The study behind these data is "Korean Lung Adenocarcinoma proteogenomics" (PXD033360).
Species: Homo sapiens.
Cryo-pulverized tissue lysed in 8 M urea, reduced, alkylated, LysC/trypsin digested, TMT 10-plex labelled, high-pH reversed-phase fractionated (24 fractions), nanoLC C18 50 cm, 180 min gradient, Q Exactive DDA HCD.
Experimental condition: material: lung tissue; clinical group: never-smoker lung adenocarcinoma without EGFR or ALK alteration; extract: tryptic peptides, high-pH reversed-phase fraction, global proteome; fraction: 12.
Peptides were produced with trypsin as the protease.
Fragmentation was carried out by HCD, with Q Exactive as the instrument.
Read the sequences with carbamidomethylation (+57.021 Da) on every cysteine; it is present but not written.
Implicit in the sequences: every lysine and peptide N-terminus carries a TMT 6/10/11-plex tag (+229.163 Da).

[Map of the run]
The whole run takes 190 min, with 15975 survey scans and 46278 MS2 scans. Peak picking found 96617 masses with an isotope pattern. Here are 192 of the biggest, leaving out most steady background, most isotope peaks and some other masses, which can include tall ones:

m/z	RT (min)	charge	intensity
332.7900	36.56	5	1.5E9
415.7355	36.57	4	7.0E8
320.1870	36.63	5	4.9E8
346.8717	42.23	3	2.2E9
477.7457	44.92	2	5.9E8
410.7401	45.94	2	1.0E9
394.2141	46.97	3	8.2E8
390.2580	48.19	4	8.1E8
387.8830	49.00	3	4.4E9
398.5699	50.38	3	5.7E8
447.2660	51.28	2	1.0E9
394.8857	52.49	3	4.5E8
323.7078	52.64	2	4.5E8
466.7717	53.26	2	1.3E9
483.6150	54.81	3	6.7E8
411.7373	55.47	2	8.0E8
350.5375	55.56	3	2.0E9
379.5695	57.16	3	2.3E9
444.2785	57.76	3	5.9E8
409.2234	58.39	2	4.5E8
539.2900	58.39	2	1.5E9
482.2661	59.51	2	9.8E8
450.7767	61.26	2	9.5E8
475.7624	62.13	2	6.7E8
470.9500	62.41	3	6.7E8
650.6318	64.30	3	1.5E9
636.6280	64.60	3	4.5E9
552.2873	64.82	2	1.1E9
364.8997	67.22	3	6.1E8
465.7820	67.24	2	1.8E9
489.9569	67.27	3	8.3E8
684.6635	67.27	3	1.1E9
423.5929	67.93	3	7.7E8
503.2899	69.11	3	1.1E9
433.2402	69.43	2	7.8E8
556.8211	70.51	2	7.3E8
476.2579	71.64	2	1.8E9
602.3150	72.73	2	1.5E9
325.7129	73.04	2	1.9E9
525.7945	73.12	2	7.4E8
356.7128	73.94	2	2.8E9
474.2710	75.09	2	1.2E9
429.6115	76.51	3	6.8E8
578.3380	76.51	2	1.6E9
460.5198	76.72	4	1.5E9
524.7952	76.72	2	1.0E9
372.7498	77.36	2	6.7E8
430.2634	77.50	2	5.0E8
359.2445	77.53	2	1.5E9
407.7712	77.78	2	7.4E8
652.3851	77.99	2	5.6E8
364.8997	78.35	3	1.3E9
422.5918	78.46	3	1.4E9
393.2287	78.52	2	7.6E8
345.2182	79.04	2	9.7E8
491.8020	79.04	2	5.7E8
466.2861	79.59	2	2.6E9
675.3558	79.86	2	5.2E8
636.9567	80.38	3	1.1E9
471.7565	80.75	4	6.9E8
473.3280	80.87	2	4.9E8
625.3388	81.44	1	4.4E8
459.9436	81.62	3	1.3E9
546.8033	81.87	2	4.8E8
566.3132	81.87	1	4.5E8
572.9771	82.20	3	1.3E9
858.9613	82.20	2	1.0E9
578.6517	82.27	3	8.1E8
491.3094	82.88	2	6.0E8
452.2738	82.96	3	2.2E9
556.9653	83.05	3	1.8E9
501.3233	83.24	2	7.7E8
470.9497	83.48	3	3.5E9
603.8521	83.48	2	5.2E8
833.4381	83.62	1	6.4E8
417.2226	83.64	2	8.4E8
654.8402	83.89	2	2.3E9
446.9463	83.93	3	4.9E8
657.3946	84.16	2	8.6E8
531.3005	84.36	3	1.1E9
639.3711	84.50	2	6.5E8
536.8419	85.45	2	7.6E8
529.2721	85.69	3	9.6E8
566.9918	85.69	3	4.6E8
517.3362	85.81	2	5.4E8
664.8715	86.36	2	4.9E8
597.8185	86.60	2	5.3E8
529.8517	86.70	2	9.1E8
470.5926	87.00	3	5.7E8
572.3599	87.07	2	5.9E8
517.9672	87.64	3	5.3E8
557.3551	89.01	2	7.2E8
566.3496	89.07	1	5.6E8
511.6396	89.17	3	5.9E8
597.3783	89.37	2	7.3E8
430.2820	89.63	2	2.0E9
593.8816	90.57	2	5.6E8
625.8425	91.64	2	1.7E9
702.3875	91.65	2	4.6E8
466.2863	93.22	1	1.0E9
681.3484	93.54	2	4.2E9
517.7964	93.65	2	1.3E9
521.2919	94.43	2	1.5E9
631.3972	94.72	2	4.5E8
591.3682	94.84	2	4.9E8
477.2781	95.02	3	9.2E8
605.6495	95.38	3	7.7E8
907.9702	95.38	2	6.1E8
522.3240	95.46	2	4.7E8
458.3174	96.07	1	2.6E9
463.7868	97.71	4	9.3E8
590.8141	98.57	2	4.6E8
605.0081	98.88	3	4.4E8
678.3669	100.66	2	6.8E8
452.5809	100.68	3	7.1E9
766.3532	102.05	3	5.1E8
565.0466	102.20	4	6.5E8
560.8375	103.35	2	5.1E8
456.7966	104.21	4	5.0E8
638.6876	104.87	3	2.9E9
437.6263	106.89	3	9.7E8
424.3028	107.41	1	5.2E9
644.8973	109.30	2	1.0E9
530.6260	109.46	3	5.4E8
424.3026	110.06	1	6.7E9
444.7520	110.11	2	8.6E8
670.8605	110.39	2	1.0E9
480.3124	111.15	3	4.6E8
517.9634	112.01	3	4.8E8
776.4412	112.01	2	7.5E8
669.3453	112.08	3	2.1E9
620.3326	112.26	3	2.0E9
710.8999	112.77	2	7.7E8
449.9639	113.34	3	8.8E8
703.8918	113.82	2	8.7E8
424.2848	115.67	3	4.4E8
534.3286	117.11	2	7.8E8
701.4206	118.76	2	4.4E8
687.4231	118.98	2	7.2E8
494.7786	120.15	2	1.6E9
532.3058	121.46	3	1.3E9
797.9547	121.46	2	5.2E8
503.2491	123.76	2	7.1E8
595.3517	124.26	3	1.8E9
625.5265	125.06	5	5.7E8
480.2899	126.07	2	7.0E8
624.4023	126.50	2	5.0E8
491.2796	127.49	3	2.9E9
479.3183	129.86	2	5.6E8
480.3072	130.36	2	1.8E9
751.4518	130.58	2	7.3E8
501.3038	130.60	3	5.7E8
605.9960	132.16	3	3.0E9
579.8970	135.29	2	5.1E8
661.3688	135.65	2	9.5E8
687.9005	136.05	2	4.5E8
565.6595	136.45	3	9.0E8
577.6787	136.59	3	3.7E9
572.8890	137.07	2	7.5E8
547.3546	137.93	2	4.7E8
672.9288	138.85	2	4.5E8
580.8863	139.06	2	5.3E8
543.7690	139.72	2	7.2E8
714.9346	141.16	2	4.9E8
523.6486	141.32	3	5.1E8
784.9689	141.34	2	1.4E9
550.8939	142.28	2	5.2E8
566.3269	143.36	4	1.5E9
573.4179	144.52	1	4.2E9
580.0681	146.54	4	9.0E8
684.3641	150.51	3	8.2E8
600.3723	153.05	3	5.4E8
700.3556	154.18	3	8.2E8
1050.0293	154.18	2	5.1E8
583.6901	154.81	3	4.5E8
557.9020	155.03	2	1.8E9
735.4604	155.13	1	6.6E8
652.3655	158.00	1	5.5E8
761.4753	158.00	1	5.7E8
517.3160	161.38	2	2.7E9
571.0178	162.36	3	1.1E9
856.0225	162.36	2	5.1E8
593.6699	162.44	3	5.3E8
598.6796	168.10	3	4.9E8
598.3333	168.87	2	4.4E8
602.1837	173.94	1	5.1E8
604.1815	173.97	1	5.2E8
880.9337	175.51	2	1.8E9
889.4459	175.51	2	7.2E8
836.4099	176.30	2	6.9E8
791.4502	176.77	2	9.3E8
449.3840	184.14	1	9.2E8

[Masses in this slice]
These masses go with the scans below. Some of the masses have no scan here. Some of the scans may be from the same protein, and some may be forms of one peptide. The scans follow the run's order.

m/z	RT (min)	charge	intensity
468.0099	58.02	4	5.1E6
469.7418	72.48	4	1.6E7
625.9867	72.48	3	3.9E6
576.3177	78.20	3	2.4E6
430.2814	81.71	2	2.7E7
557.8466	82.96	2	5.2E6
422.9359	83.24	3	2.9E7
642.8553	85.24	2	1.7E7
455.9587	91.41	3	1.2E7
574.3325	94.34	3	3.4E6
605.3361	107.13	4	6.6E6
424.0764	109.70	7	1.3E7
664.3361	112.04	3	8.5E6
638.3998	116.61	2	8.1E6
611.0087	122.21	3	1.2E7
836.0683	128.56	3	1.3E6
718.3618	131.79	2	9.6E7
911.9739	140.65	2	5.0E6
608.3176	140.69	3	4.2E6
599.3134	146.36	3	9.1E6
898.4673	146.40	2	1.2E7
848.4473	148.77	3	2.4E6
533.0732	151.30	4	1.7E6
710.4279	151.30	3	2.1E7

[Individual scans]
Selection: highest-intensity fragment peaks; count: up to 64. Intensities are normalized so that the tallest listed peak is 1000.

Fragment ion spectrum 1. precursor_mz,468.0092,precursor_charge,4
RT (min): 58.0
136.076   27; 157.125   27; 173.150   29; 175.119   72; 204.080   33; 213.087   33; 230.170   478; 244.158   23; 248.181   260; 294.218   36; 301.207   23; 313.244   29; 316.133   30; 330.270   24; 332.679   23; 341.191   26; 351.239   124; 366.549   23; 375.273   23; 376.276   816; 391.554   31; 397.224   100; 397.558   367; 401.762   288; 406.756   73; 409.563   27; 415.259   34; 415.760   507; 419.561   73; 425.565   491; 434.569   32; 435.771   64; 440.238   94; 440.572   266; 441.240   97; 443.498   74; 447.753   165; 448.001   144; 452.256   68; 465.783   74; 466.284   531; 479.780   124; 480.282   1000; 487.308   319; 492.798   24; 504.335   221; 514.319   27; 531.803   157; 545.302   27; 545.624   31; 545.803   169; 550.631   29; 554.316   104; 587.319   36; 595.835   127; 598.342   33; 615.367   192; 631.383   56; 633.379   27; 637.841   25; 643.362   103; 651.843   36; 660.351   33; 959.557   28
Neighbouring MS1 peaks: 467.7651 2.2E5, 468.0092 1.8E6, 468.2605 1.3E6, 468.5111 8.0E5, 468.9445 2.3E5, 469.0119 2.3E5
Ions assigned: 230.17 [whole tag] | 244.16 [y2-NH3 2+] | 294.22 [b1 2+] | 351.24 [b2 2+] | 376.28 [y1] | 406.76 [b3-H2O 2+] | 415.76 [b3 2+] | 487.31 [y2-NH3] | 504.34 [y2] | 615.37 [y3-H2O] | 633.38 [y3]
Leading candidate: KNEQMM(+15.99)EQK (prob. 80%); or KNEQM(+15.99)MEQK (prob. 15%)
From: Guanylate-binding protein 1 (GBP1, P32455)

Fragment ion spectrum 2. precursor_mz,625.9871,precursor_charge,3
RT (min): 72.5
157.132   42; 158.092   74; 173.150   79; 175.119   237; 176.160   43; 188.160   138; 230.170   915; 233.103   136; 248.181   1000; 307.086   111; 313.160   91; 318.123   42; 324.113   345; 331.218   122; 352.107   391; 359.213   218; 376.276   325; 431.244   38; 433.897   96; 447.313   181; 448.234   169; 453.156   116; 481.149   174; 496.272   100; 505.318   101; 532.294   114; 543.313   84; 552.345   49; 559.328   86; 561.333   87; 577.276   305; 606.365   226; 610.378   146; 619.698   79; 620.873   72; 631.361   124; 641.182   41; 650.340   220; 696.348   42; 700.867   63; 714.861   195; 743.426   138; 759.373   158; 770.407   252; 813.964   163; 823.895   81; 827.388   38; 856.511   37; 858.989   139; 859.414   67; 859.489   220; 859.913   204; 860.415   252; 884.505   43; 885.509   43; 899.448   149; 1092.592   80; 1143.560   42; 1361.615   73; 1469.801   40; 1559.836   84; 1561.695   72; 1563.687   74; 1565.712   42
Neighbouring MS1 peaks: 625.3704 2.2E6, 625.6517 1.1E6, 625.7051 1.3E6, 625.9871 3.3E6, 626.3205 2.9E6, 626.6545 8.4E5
Ions assigned: 158.09 [y1-NH3] | 175.12 [y1] | 230.17 [whole tag] | 313.16 [b3 2+] | 318.12 [y2-NH3] | 331.22 [a1] | 359.21 [b1] | 448.23 [y3] | 496.27 [b2] | 577.28 [y4] | 650.34 [b7 2+] | 696.35 [b4] | 714.86 [b8 2+] | 759.37 [y10 2+] | 827.39 [b5]
Leading candidate: EHEAMKDELCR (prob. 99%)
From: Microfibrillar-associated protein 5 (MFAP5, Q13361)

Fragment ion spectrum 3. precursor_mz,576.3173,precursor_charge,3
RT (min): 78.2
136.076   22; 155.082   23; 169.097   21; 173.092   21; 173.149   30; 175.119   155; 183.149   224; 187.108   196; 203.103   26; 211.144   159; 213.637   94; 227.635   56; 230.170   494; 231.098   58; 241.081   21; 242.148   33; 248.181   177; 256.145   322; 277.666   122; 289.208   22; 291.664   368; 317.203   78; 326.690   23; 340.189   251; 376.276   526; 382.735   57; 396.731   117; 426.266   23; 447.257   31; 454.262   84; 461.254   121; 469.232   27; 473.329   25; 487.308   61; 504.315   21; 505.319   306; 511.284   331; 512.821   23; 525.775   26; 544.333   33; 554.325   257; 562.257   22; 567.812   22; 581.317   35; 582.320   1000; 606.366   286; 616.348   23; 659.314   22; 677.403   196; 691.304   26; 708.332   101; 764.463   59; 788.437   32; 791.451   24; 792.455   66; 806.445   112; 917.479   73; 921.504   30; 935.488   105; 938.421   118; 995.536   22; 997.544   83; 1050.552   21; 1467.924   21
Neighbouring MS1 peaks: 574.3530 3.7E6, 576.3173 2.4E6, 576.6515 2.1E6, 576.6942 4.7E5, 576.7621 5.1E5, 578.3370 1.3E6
Ions assigned: 155.08 [int(AT-H2O)] | 169.10 [int(AP)] | 173.09 [int(AT)] | 183.15 [int(PL-CO)] | 203.10 [int(TE-CO)] | 211.14 [int(PL)] | 227.64 [b2 2+] | 230.17 [whole tag] | 231.10 [int(TE)] | 256.15 [b3 2+] | 289.21 [a1] | 291.66 [b4 2+] | 317.20 [b1] | 340.19 [b5 2+] | 376.28 [y1] | 396.73 [b6 2+] | 426.27 [a2] | 454.26 [b2] | 461.25 [b7 2+] | 469.23 [int(PLEE)] | 487.31 [y2-H2O] | 505.32 [y2] | 511.28 [b3] | 525.78 [b8 2+] | 554.33 [a4] | 582.32 [b4] | 606.37 [y3] | 677.40 [y4] | 764.46 [a6] | 788.44 [y5-H2O] | 792.46 [b6] | 806.45 [y5] | 917.48 [y6-H2O] | 921.50 [b7] | 935.49 [y6] | 1050.55 [b8]
Leading candidate: SHGAPLEEATEK (prob. 99%)
From: Microtubule organization protein AKNA (AKNA, Q7Z591)

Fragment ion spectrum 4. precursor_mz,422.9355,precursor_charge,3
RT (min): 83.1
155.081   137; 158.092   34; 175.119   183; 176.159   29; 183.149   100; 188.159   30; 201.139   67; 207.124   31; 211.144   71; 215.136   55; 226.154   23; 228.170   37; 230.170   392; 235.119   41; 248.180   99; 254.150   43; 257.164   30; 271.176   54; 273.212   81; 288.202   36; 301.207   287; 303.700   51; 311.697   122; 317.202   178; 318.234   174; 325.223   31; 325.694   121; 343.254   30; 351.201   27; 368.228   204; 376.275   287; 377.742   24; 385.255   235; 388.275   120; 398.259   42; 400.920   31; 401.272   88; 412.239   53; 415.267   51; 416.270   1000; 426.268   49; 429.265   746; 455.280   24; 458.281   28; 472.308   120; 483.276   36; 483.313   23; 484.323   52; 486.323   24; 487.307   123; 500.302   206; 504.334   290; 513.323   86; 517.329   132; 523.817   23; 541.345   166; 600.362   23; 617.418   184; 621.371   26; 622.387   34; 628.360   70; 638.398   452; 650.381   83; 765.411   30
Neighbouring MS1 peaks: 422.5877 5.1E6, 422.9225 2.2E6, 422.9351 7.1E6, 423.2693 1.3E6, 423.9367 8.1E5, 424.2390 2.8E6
Ions assigned: 230.17 [whole tag] | 317.20 [b1] | 325.69 [b4 2+] | 376.28 [y1] | 377.74 [y4 2+] | 388.28 [a2] | 398.26 [b2-H2O] | 416.27 [b2] | 426.27 [y5 2+] | 486.32 [y2-H2O] | 487.31 [y2-NH3] | 504.33 [y2] | 513.32 [b3] | 617.42 [y3] | 622.39 [a4] | 650.38 [b4]
Leading candidate: SVPHLQK (prob. 99%)
From: Annexin A2 (ANXA2, P07355) (or a close relative)

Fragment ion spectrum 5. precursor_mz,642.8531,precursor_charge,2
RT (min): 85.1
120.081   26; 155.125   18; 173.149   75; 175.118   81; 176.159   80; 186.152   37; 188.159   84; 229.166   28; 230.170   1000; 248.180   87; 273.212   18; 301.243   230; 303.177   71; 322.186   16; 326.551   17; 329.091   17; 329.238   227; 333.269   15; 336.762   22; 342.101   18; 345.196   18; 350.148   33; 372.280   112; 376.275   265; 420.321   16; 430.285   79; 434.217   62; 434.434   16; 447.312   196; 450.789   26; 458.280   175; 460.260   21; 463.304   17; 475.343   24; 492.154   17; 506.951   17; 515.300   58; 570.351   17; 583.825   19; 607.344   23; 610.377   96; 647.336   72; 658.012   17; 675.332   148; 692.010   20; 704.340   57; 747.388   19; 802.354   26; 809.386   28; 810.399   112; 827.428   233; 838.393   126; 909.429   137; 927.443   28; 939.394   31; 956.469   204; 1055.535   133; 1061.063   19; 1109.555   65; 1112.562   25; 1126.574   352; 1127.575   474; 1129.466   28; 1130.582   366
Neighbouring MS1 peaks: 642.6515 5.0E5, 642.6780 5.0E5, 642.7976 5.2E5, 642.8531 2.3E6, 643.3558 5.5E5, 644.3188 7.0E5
Ions assigned: 230.17 [whole tag] | 301.24 [a1] | 329.24 [b1] | 376.28 [y1] | 430.29 [a2] | 447.31 [y2] | 458.28 [b2] | 515.30 [b3] | 610.38 [y3] | 647.34 [a4] | 675.33 [b4] | 810.40 [y5-NH3] | 827.43 [y5] | 838.39 [b5] | 909.43 [b6] | 956.47 [y6]
Leading candidate: VEGCYAK (prob. 99%)
From: Leukocyte surface antigen CD53 (CD53, P19397)

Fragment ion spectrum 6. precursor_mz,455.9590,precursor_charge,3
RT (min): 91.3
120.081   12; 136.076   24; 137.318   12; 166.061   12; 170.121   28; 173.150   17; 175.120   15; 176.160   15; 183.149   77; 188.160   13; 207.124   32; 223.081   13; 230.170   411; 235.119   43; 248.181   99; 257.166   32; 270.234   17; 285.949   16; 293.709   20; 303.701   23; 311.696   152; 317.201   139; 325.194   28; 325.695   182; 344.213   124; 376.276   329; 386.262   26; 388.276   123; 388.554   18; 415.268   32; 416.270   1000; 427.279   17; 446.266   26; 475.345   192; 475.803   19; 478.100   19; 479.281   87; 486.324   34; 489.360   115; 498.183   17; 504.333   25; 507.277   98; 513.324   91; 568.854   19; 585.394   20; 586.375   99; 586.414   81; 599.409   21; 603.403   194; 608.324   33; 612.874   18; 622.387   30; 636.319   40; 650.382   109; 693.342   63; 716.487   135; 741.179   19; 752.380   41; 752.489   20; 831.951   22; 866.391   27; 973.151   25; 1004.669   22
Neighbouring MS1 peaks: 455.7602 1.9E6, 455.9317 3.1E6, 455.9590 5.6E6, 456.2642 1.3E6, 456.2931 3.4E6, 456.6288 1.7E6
Compared with scan 4, the neutral mass is about 99.07 Da heavier. Recurring here: scan 4's b1, b2, b3, b4 and b4 2+. Shifted by that mass, divided by the ion's charge: scan 4's y1 to 475.35 (y2 here), y2 to 603.40 (y3 here), y3 to 716.49 (y4 here), y4 2+ to 427.28 (y5 2+ here), y5 2+ to 475.80 (y6 2+ here).
Ions assigned: 207.12 [int(PH-CO)] | 230.17 [whole tag] | 235.12 [int(PH)] | 317.20 [b1] | 325.70 [b4 2+] | 388.28 [a2] | 416.27 [b2] | 427.28 [y5 2+] | 446.27 [b6 2+] | 475.35 [y2] | 475.80 [y6 2+] | 486.32 [int(QK)] | 513.32 [b3] | 585.39 [y3-H2O] | 586.38 [y3-NH3] | 599.41 [int(LQK)] | 603.40 [y3] | 622.39 [a4] | 650.38 [b4] | 716.49 [y4]
Leading candidate: SVPHLQKV (prob. 99%)
From: Annexin A2 (ANXA2, P07355) (or a close relative)

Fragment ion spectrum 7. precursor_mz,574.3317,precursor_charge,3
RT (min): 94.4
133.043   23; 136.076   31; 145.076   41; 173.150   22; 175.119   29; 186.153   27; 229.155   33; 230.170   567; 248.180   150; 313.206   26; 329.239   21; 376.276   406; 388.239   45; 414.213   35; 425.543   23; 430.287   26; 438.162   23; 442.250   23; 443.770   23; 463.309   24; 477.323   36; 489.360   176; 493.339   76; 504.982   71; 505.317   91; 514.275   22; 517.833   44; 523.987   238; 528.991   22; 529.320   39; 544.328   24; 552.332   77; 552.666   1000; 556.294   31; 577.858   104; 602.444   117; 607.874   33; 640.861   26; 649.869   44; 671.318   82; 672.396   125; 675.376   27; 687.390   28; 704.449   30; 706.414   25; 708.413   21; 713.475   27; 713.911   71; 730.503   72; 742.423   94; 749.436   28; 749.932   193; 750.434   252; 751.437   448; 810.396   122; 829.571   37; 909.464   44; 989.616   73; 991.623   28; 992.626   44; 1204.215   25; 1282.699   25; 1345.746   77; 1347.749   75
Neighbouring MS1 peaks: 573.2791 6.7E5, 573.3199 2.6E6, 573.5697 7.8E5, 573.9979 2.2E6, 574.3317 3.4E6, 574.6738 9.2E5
Ions assigned: 230.17 [whole tag] | 376.28 [y1] | 442.25 [b2-CH4SO] | 489.36 [y2] | 493.34 [y6 2+] | 552.67 [parent-CH4SO 3+] | 556.29 [b3-CH4SO] | 602.44 [y3] | 607.87 [y8 2+] | 671.32 [b4-CH4SO] | 672.40 [y9 2+] | 713.48 [y4-NH3] | 730.50 [y4] | 829.57 [y5]
Leading candidate: M(+15.99)ENDRVQLLK isolated at M+1 (prob. 99%)
From: Guanylate-binding protein 1 (GBP1, P32455)

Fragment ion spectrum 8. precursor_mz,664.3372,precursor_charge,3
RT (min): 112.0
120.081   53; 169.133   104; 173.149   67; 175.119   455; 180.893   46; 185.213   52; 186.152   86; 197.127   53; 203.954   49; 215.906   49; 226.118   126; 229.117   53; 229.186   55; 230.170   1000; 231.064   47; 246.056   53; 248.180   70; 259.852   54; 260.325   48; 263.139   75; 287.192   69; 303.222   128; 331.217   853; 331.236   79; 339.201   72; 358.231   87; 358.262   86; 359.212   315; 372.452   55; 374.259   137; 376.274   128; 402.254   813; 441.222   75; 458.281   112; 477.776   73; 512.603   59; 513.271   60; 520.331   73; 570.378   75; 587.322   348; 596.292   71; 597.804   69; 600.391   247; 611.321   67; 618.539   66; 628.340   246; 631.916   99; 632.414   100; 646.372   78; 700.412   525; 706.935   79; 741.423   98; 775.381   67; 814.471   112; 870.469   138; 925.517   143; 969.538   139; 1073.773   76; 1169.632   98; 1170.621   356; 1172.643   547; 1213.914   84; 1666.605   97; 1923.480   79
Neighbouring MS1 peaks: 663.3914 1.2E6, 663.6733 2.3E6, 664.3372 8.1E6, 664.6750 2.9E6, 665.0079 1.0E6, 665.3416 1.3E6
Ions assigned: none made
Leading candidate: no reliable match

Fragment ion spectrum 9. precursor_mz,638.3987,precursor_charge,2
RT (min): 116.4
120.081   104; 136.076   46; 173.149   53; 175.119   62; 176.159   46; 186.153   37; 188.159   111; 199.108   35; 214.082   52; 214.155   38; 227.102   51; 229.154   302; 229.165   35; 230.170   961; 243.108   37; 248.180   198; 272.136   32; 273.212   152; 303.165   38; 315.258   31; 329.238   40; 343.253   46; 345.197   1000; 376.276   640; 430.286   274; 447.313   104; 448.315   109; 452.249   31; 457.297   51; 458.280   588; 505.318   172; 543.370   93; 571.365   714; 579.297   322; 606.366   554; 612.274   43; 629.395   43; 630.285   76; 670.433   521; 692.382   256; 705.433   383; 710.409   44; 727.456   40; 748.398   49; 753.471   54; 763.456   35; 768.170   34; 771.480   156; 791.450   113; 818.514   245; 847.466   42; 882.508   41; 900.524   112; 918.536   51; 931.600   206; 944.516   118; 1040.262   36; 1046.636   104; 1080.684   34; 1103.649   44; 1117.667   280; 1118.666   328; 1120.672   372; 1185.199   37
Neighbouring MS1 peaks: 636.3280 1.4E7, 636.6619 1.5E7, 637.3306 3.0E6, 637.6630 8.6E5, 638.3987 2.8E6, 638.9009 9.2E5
Ions assigned: 230.17 [whole tag] | 345.20 [b1] | 376.28 [y1] | 430.29 [a2] | 457.30 [y6-H2O 2+] | 458.28 [b2] | 505.32 [y2] | 543.37 [a3] | 571.37 [b3] | 606.37 [y3] | 629.40 [parent-H2O 2+] | 670.43 [b4] | 705.43 [y4] | 753.47 [b5-H2O] | 771.48 [b5] | 818.51 [y5] | 882.51 [b6-H2O] | 900.52 [b6] | 931.60 [y6]
Leading candidate: DILVTEK (prob. 99%)
From: Dihydroxyacetone phosphate acyltransferase (GNPAT, O15228)

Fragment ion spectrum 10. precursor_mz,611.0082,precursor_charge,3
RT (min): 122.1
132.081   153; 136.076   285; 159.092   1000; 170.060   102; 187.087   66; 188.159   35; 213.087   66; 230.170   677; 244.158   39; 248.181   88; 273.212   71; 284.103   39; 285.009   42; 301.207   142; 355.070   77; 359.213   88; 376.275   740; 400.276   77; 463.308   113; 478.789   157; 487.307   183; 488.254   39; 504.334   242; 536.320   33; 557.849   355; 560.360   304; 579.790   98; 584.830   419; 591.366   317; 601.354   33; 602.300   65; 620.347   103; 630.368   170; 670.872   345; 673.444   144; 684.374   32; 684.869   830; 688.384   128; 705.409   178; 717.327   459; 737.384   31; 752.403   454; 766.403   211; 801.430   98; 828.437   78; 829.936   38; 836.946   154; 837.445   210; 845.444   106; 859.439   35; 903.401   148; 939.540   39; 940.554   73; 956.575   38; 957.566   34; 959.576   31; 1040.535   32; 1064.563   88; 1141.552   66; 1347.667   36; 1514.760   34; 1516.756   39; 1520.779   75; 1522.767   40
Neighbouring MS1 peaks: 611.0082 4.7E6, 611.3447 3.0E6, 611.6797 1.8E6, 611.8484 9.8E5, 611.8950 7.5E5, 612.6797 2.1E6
Ions assigned: 159.09 [imm W] | 230.17 [whole tag] | 359.21 [b1] | 376.28 [y1] | 463.31 [y2] | 488.25 [b2] | 557.85 [y7 2+] | 560.36 [y3] | 579.79 [b7 2+] | 602.30 [b3] | 673.44 [y4] | 717.33 [b4] | 903.40 [b5] | 1141.55 [b7-NH3]
Leading candidate: EENDWVRLPSK (prob. 99%)
From: Protein canopy homolog 3 (CNPY3, Q9BT09)

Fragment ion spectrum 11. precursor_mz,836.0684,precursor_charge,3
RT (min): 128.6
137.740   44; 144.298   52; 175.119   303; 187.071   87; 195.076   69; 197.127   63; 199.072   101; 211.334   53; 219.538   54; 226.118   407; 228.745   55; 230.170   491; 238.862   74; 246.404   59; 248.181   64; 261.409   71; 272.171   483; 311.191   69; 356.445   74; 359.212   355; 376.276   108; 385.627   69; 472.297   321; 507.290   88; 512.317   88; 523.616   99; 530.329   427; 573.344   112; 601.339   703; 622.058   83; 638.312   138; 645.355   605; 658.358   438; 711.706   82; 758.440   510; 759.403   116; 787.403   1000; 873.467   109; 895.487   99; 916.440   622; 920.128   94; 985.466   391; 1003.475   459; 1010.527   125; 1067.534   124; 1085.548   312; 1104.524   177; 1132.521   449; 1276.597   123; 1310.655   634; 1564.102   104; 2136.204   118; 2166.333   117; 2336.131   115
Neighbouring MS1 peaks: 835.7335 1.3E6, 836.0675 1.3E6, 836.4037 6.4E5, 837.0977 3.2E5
Ions assigned: 175.12 [y1] | 187.07 [int(EG)] | 226.12 [int(PQ)] | 230.17 [whole tag] | 359.21 [b1] | 472.30 [b2] | 512.32 [y4-H2O] | 530.33 [y4] | 573.34 [a3] | 601.34 [b3] | 645.36 [y5] | 658.36 [b4] | 758.44 [y6] | 759.40 [a5] | 787.40 [b5] | 873.47 [y7] | 916.44 [b6] | 985.47 [b7-H2O] | 1003.48 [b7] | 1085.55 [y9-CH4SO] | 1104.52 [a8] | 1132.52 [b8] | 1310.66 [y11-CH4SO]
Leading candidate: ELEGEESEPQEM(+15.99)DIDEILR (prob. 90%)
From: Chromodomain-helicase-DNA-binding protein 2 (CHD2, O14647)

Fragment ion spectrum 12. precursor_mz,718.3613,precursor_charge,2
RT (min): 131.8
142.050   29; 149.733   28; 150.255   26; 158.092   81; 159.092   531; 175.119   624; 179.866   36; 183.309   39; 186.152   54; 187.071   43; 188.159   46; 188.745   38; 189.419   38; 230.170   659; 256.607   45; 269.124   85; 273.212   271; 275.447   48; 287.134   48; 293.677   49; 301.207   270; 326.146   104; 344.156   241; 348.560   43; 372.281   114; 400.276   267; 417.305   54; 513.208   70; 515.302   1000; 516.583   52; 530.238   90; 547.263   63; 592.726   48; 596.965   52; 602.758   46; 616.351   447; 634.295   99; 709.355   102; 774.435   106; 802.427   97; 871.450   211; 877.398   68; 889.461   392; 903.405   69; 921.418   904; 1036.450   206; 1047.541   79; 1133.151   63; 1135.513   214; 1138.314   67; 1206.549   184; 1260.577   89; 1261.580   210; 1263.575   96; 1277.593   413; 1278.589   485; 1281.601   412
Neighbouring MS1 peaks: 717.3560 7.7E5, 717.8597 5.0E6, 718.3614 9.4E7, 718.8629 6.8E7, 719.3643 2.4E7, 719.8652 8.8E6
Ions assigned: 158.09 [y1-NH3] | 159.09 [imm W] | 175.12 [y1] | 187.07 [int(GE)] | 230.17 [whole tag] | 273.21 [a1] | 287.13 [y2-NH3] | 301.21 [b1] | 344.16 [y3-NH3] | 372.28 [a2] | 400.28 [b2] | 515.30 [b3] | 530.24 [y4-NH3] | 547.26 [y4] | 616.35 [b4] | 634.30 [y5] | 709.36 [parent-H2O 2+] | 774.44 [a5] | 802.43 [b5] | 871.45 [b6-H2O] | 889.46 [b6] | 903.41 [y7-H2O] | 921.42 [y7] | 1036.45 [y8] | 1135.51 [y9]
Leading candidate: AVDTWSWGER (prob. 99%)
From: Galectin-3-binding protein (LGALS3BP, Q08380)

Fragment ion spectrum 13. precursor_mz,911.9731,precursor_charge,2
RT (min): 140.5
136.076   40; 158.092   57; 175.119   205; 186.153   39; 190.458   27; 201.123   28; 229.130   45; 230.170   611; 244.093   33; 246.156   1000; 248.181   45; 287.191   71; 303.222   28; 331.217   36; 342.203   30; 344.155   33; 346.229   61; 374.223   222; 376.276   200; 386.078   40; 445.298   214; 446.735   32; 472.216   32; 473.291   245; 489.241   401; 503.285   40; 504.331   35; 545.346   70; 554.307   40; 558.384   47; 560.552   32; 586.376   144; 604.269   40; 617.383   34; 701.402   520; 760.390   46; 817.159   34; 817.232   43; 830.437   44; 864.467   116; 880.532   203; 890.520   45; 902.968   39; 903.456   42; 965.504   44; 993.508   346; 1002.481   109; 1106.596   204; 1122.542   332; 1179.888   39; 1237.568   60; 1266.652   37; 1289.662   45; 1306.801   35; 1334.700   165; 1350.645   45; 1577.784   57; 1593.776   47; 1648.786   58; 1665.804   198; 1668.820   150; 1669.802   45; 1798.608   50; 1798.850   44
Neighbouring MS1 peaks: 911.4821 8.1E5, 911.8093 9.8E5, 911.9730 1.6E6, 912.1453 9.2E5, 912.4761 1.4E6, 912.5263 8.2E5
Ions assigned: 136.08 [imm Y] | 158.09 [y1-NH3] | 175.12 [y1] | 229.13 [y2-NH3] | 230.17 [whole tag] | 244.09 [int(DQ)] | 246.16 [y2] | 287.19 [b1] | 342.20 [int(LID)] | 344.16 [y3-NH3] | 346.23 [a2] | 374.22 [b2] | 445.30 [a3] | 472.22 [y4-NH3] | 473.29 [b3] | 489.24 [y4] | 558.38 [a4] | 586.38 [b4] | 604.27 [y5] | 701.40 [b5] | 830.44 [y7] | 864.47 [b6] | 902.97 [parent-H2O 2+] | 903.46 [parent-NH3 2+] | 993.51 [b7] | 1106.60 [b8] | 1122.54 [y9] | 1237.57 [y10] | 1334.70 [b10] | 1350.65 [y11] | 1577.78 [b12]
Leading candidate: GSVIDYELIDQDAR (prob. 99%)
From: Annexin A2 (ANXA2, P07355)

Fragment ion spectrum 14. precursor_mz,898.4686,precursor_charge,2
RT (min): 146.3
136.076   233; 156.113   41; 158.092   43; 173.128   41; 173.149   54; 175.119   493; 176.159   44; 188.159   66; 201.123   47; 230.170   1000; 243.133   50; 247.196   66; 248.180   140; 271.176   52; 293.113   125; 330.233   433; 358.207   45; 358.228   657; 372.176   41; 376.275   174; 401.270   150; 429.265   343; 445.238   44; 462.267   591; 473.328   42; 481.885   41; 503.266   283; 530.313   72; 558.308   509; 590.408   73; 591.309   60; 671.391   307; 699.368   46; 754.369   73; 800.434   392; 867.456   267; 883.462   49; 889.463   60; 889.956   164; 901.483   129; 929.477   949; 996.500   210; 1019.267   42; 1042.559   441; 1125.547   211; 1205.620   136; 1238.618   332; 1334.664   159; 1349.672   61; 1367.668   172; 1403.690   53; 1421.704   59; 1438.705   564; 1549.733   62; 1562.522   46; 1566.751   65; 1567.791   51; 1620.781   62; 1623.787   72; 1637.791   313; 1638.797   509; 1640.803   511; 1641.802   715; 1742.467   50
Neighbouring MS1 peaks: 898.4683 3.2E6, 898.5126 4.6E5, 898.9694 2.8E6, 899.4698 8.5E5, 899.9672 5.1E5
Ions assigned: 136.08 [imm Y] | 158.09 [y1-NH3] | 173.13 [int(SI-CO)] | 175.12 [y1] | 201.12 [int(SI)] | 230.17 [whole tag] | 243.13 [int(EL)] | 271.18 [y2-NH3] | 293.11 [int(YE)] | 330.23 [a1] | 358.21 [y3-NH3] | 358.23 [b1] | 372.18 [int(ELE)] | 401.27 [a2] | 429.27 [b2] | 445.24 [y4-NH3] | 462.27 [y4] | 530.31 [a3] | 558.31 [b3] | 591.31 [y5] | 671.39 [b4] | 754.37 [y6] | 800.43 [b5] | 867.46 [y7] | 889.46 [parent-H2O 2+] | 889.96 [parent-NH3 2+] | 901.48 [a6] | 929.48 [b6] | 996.50 [y8] | 1042.56 [b7] | 1125.55 [y9] | 1205.62 [b8] | 1238.62 [y10] | 1334.66 [b9] | 1367.67 [y11] | 1403.69 [b10-H2O] | 1421.70 [b10] | 1438.71 [y12]
Leading candidate: QAELEEIYESSIR (prob. 99%)
From: Adhesion G protein-coupled receptor E5 (ADGRE5, P48960)

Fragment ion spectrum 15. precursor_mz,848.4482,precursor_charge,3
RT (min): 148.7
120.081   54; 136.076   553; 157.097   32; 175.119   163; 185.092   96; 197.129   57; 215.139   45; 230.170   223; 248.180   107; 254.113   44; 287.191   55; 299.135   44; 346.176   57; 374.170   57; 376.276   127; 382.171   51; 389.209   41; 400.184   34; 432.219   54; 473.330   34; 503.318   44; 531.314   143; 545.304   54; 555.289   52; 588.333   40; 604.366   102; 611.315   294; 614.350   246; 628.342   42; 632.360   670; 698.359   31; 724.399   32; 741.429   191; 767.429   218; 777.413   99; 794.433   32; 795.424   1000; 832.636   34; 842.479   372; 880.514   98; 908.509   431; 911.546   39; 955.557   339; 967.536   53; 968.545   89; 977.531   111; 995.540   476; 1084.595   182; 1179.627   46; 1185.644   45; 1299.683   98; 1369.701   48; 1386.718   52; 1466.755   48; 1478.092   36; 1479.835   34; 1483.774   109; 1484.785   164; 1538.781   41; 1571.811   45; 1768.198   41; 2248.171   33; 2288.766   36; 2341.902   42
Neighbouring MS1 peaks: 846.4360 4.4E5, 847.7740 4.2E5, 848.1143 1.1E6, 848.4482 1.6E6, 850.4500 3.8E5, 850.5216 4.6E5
Ions assigned: 120.08 [imm F] | 136.08 [imm Y] | 157.10 [int(SP-CO)] | 175.12 [y1] | 185.09 [int(SP)] | 197.13 [int(LT-H2O)] | 215.14 [int(LT)] | 230.17 [whole tag] | 287.19 [b1] | 299.14 [int(PSN)] | 346.18 [int(PFT)] | 400.18 [int(PSNT)] | 432.22 [y3] | 503.32 [a3] | 531.31 [b3] | 545.30 [y4] | 604.37 [a4] | 614.35 [b4-H2O] | 628.34 [y5-CH4SO] | 632.36 [b4] | 741.43 [y6-CH4SO] | 767.43 [a5] | 777.41 [b5-H2O] | 795.42 [b5] | 842.48 [y7-CH4SO] | 880.51 [a6] | 908.51 [b6] | 955.56 [y8-CH4SO] | 977.53 [b7-H2O] | 995.54 [b7] | 1084.60 [y9-CH4SO] | 1179.63 [b9] | 1185.64 [y10-CH4SO] | 1299.68 [y11-CH4SO] | 1386.72 [y12-CH4SO] | 1483.77 [y13-CH4SO] | 1484.79 [y13-CH4SO iso1]
Leading candidate: GPFTYISPSNTELTLM(+15.99)IQER isolated at M+1 (prob. 85%)
From: Adhesion G protein-coupled receptor E5 (ADGRE5, P48960)

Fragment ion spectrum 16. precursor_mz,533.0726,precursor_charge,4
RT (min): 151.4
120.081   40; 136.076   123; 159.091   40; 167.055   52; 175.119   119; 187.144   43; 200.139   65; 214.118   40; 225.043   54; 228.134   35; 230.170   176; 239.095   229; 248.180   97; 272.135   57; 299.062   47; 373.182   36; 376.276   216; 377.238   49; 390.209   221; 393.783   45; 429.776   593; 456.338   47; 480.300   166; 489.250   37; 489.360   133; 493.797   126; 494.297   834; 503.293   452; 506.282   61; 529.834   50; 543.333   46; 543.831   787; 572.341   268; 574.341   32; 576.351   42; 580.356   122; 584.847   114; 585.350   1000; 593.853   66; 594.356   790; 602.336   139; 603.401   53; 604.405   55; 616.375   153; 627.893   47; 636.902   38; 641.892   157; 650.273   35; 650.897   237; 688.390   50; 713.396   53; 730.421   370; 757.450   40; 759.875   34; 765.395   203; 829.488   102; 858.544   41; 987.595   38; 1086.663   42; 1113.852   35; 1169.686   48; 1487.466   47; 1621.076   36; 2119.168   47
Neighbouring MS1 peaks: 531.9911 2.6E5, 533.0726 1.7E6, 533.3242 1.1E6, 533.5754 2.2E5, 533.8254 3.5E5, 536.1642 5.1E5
Ions assigned: 175.12 [y1] | 200.14 [int(NI-CO)] | 214.12 [int(VN)] | 228.13 [int(NI)] | 230.17 [whole tag] | 272.14 [y2-NH3] | 373.18 [y3-NH3] | 390.21 [y3] | 429.78 [b4 2+] | 494.30 [b5 2+] | 503.29 [y4] | 543.83 [b6 2+] | 585.35 [b7-H2O 2+] | 594.36 [b7 2+] | 616.38 [y5] | 641.89 [b8-H2O 2+] | 650.90 [b8 2+] | 713.40 [y6-NH3] | 730.42 [y6] | 757.45 [b10 2+] | 829.49 [y7] | 858.54 [b4] | 987.60 [b5] | 1086.66 [b6] | 1169.69 [b7-H2O]
Leading candidate: KGVDEVTIVNILTNR (prob. 99%)
From: Annexin A2 (ANXA2, P07355)

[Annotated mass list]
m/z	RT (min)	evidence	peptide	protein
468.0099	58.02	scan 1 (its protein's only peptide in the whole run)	KNEQMM(+15.99)EQK (site uncertain)	GBP1 (rests on one peptide)
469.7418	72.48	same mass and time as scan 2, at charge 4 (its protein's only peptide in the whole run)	EHEAMKDELCR	MFAP5 (rests on one peptide)
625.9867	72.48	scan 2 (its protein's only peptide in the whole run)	EHEAMKDELCR	MFAP5 (rests on one peptide)
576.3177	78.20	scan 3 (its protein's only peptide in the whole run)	SHGAPLEEATEK	AKNA (rests on one peptide)
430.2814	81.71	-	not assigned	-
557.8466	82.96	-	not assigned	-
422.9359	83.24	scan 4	SVPHLQK	ANXA2 (or a close relative)
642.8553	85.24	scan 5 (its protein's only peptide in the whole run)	VEGCYAK	CD53 (rests on one peptide)
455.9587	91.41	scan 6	SVPHLQKV	ANXA2 (or a close relative)
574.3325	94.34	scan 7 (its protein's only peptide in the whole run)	M(+15.99)ENDRVQLLK isolated at M+1	GBP1 (rests on one peptide)
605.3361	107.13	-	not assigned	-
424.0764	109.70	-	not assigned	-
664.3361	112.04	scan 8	not assigned	-
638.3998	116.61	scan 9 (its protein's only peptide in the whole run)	DILVTEK	GNPAT (rests on one peptide)
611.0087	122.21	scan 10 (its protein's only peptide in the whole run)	EENDWVRLPSK	CNPY3 (rests on one peptide)
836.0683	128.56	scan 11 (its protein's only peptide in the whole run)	ELEGEESEPQEM(+15.99)DIDEILR	CHD2 (rests on one peptide)
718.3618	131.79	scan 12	AVDTWSWGER	LGALS3BP
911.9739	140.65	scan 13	GSVIDYELIDQDAR	ANXA2
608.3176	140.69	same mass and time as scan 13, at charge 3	GSVIDYELIDQDAR	ANXA2
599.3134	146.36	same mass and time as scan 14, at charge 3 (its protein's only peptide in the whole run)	QAELEEIYESSIR	ADGRE5 (rests on one peptide)
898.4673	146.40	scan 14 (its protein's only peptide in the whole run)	QAELEEIYESSIR	ADGRE5 (rests on one peptide)
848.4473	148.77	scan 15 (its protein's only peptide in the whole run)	GPFTYISPSNTELTLM(+15.99)IQER isolated at M+1	ADGRE5 (rests on one peptide)
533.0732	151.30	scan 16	KGVDEVTIVNILTNR	ANXA2
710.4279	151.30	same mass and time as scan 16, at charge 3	KGVDEVTIVNILTNR	ANXA2

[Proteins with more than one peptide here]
- Scans 1 and 7: 2 peptides of Guanylate-binding protein 1 (GBP1, P32455). These scans cover residues 512-520 and 535-544 of its 592 residues.
- Scans 4, 6, 13 and 16: 4 peptides of Annexin A2 (ANXA2, P07355). These scans cover residues 49-63, 183-196 and 221-228 of its 339 residues. 2 of the peptides could also come from a close relative.
- Scans 14 and 15: 2 peptides of Adhesion G protein-coupled receptor E5 (ADGRE5, P48960). These scans cover residues 348-367 and 423-435 of its 835 residues.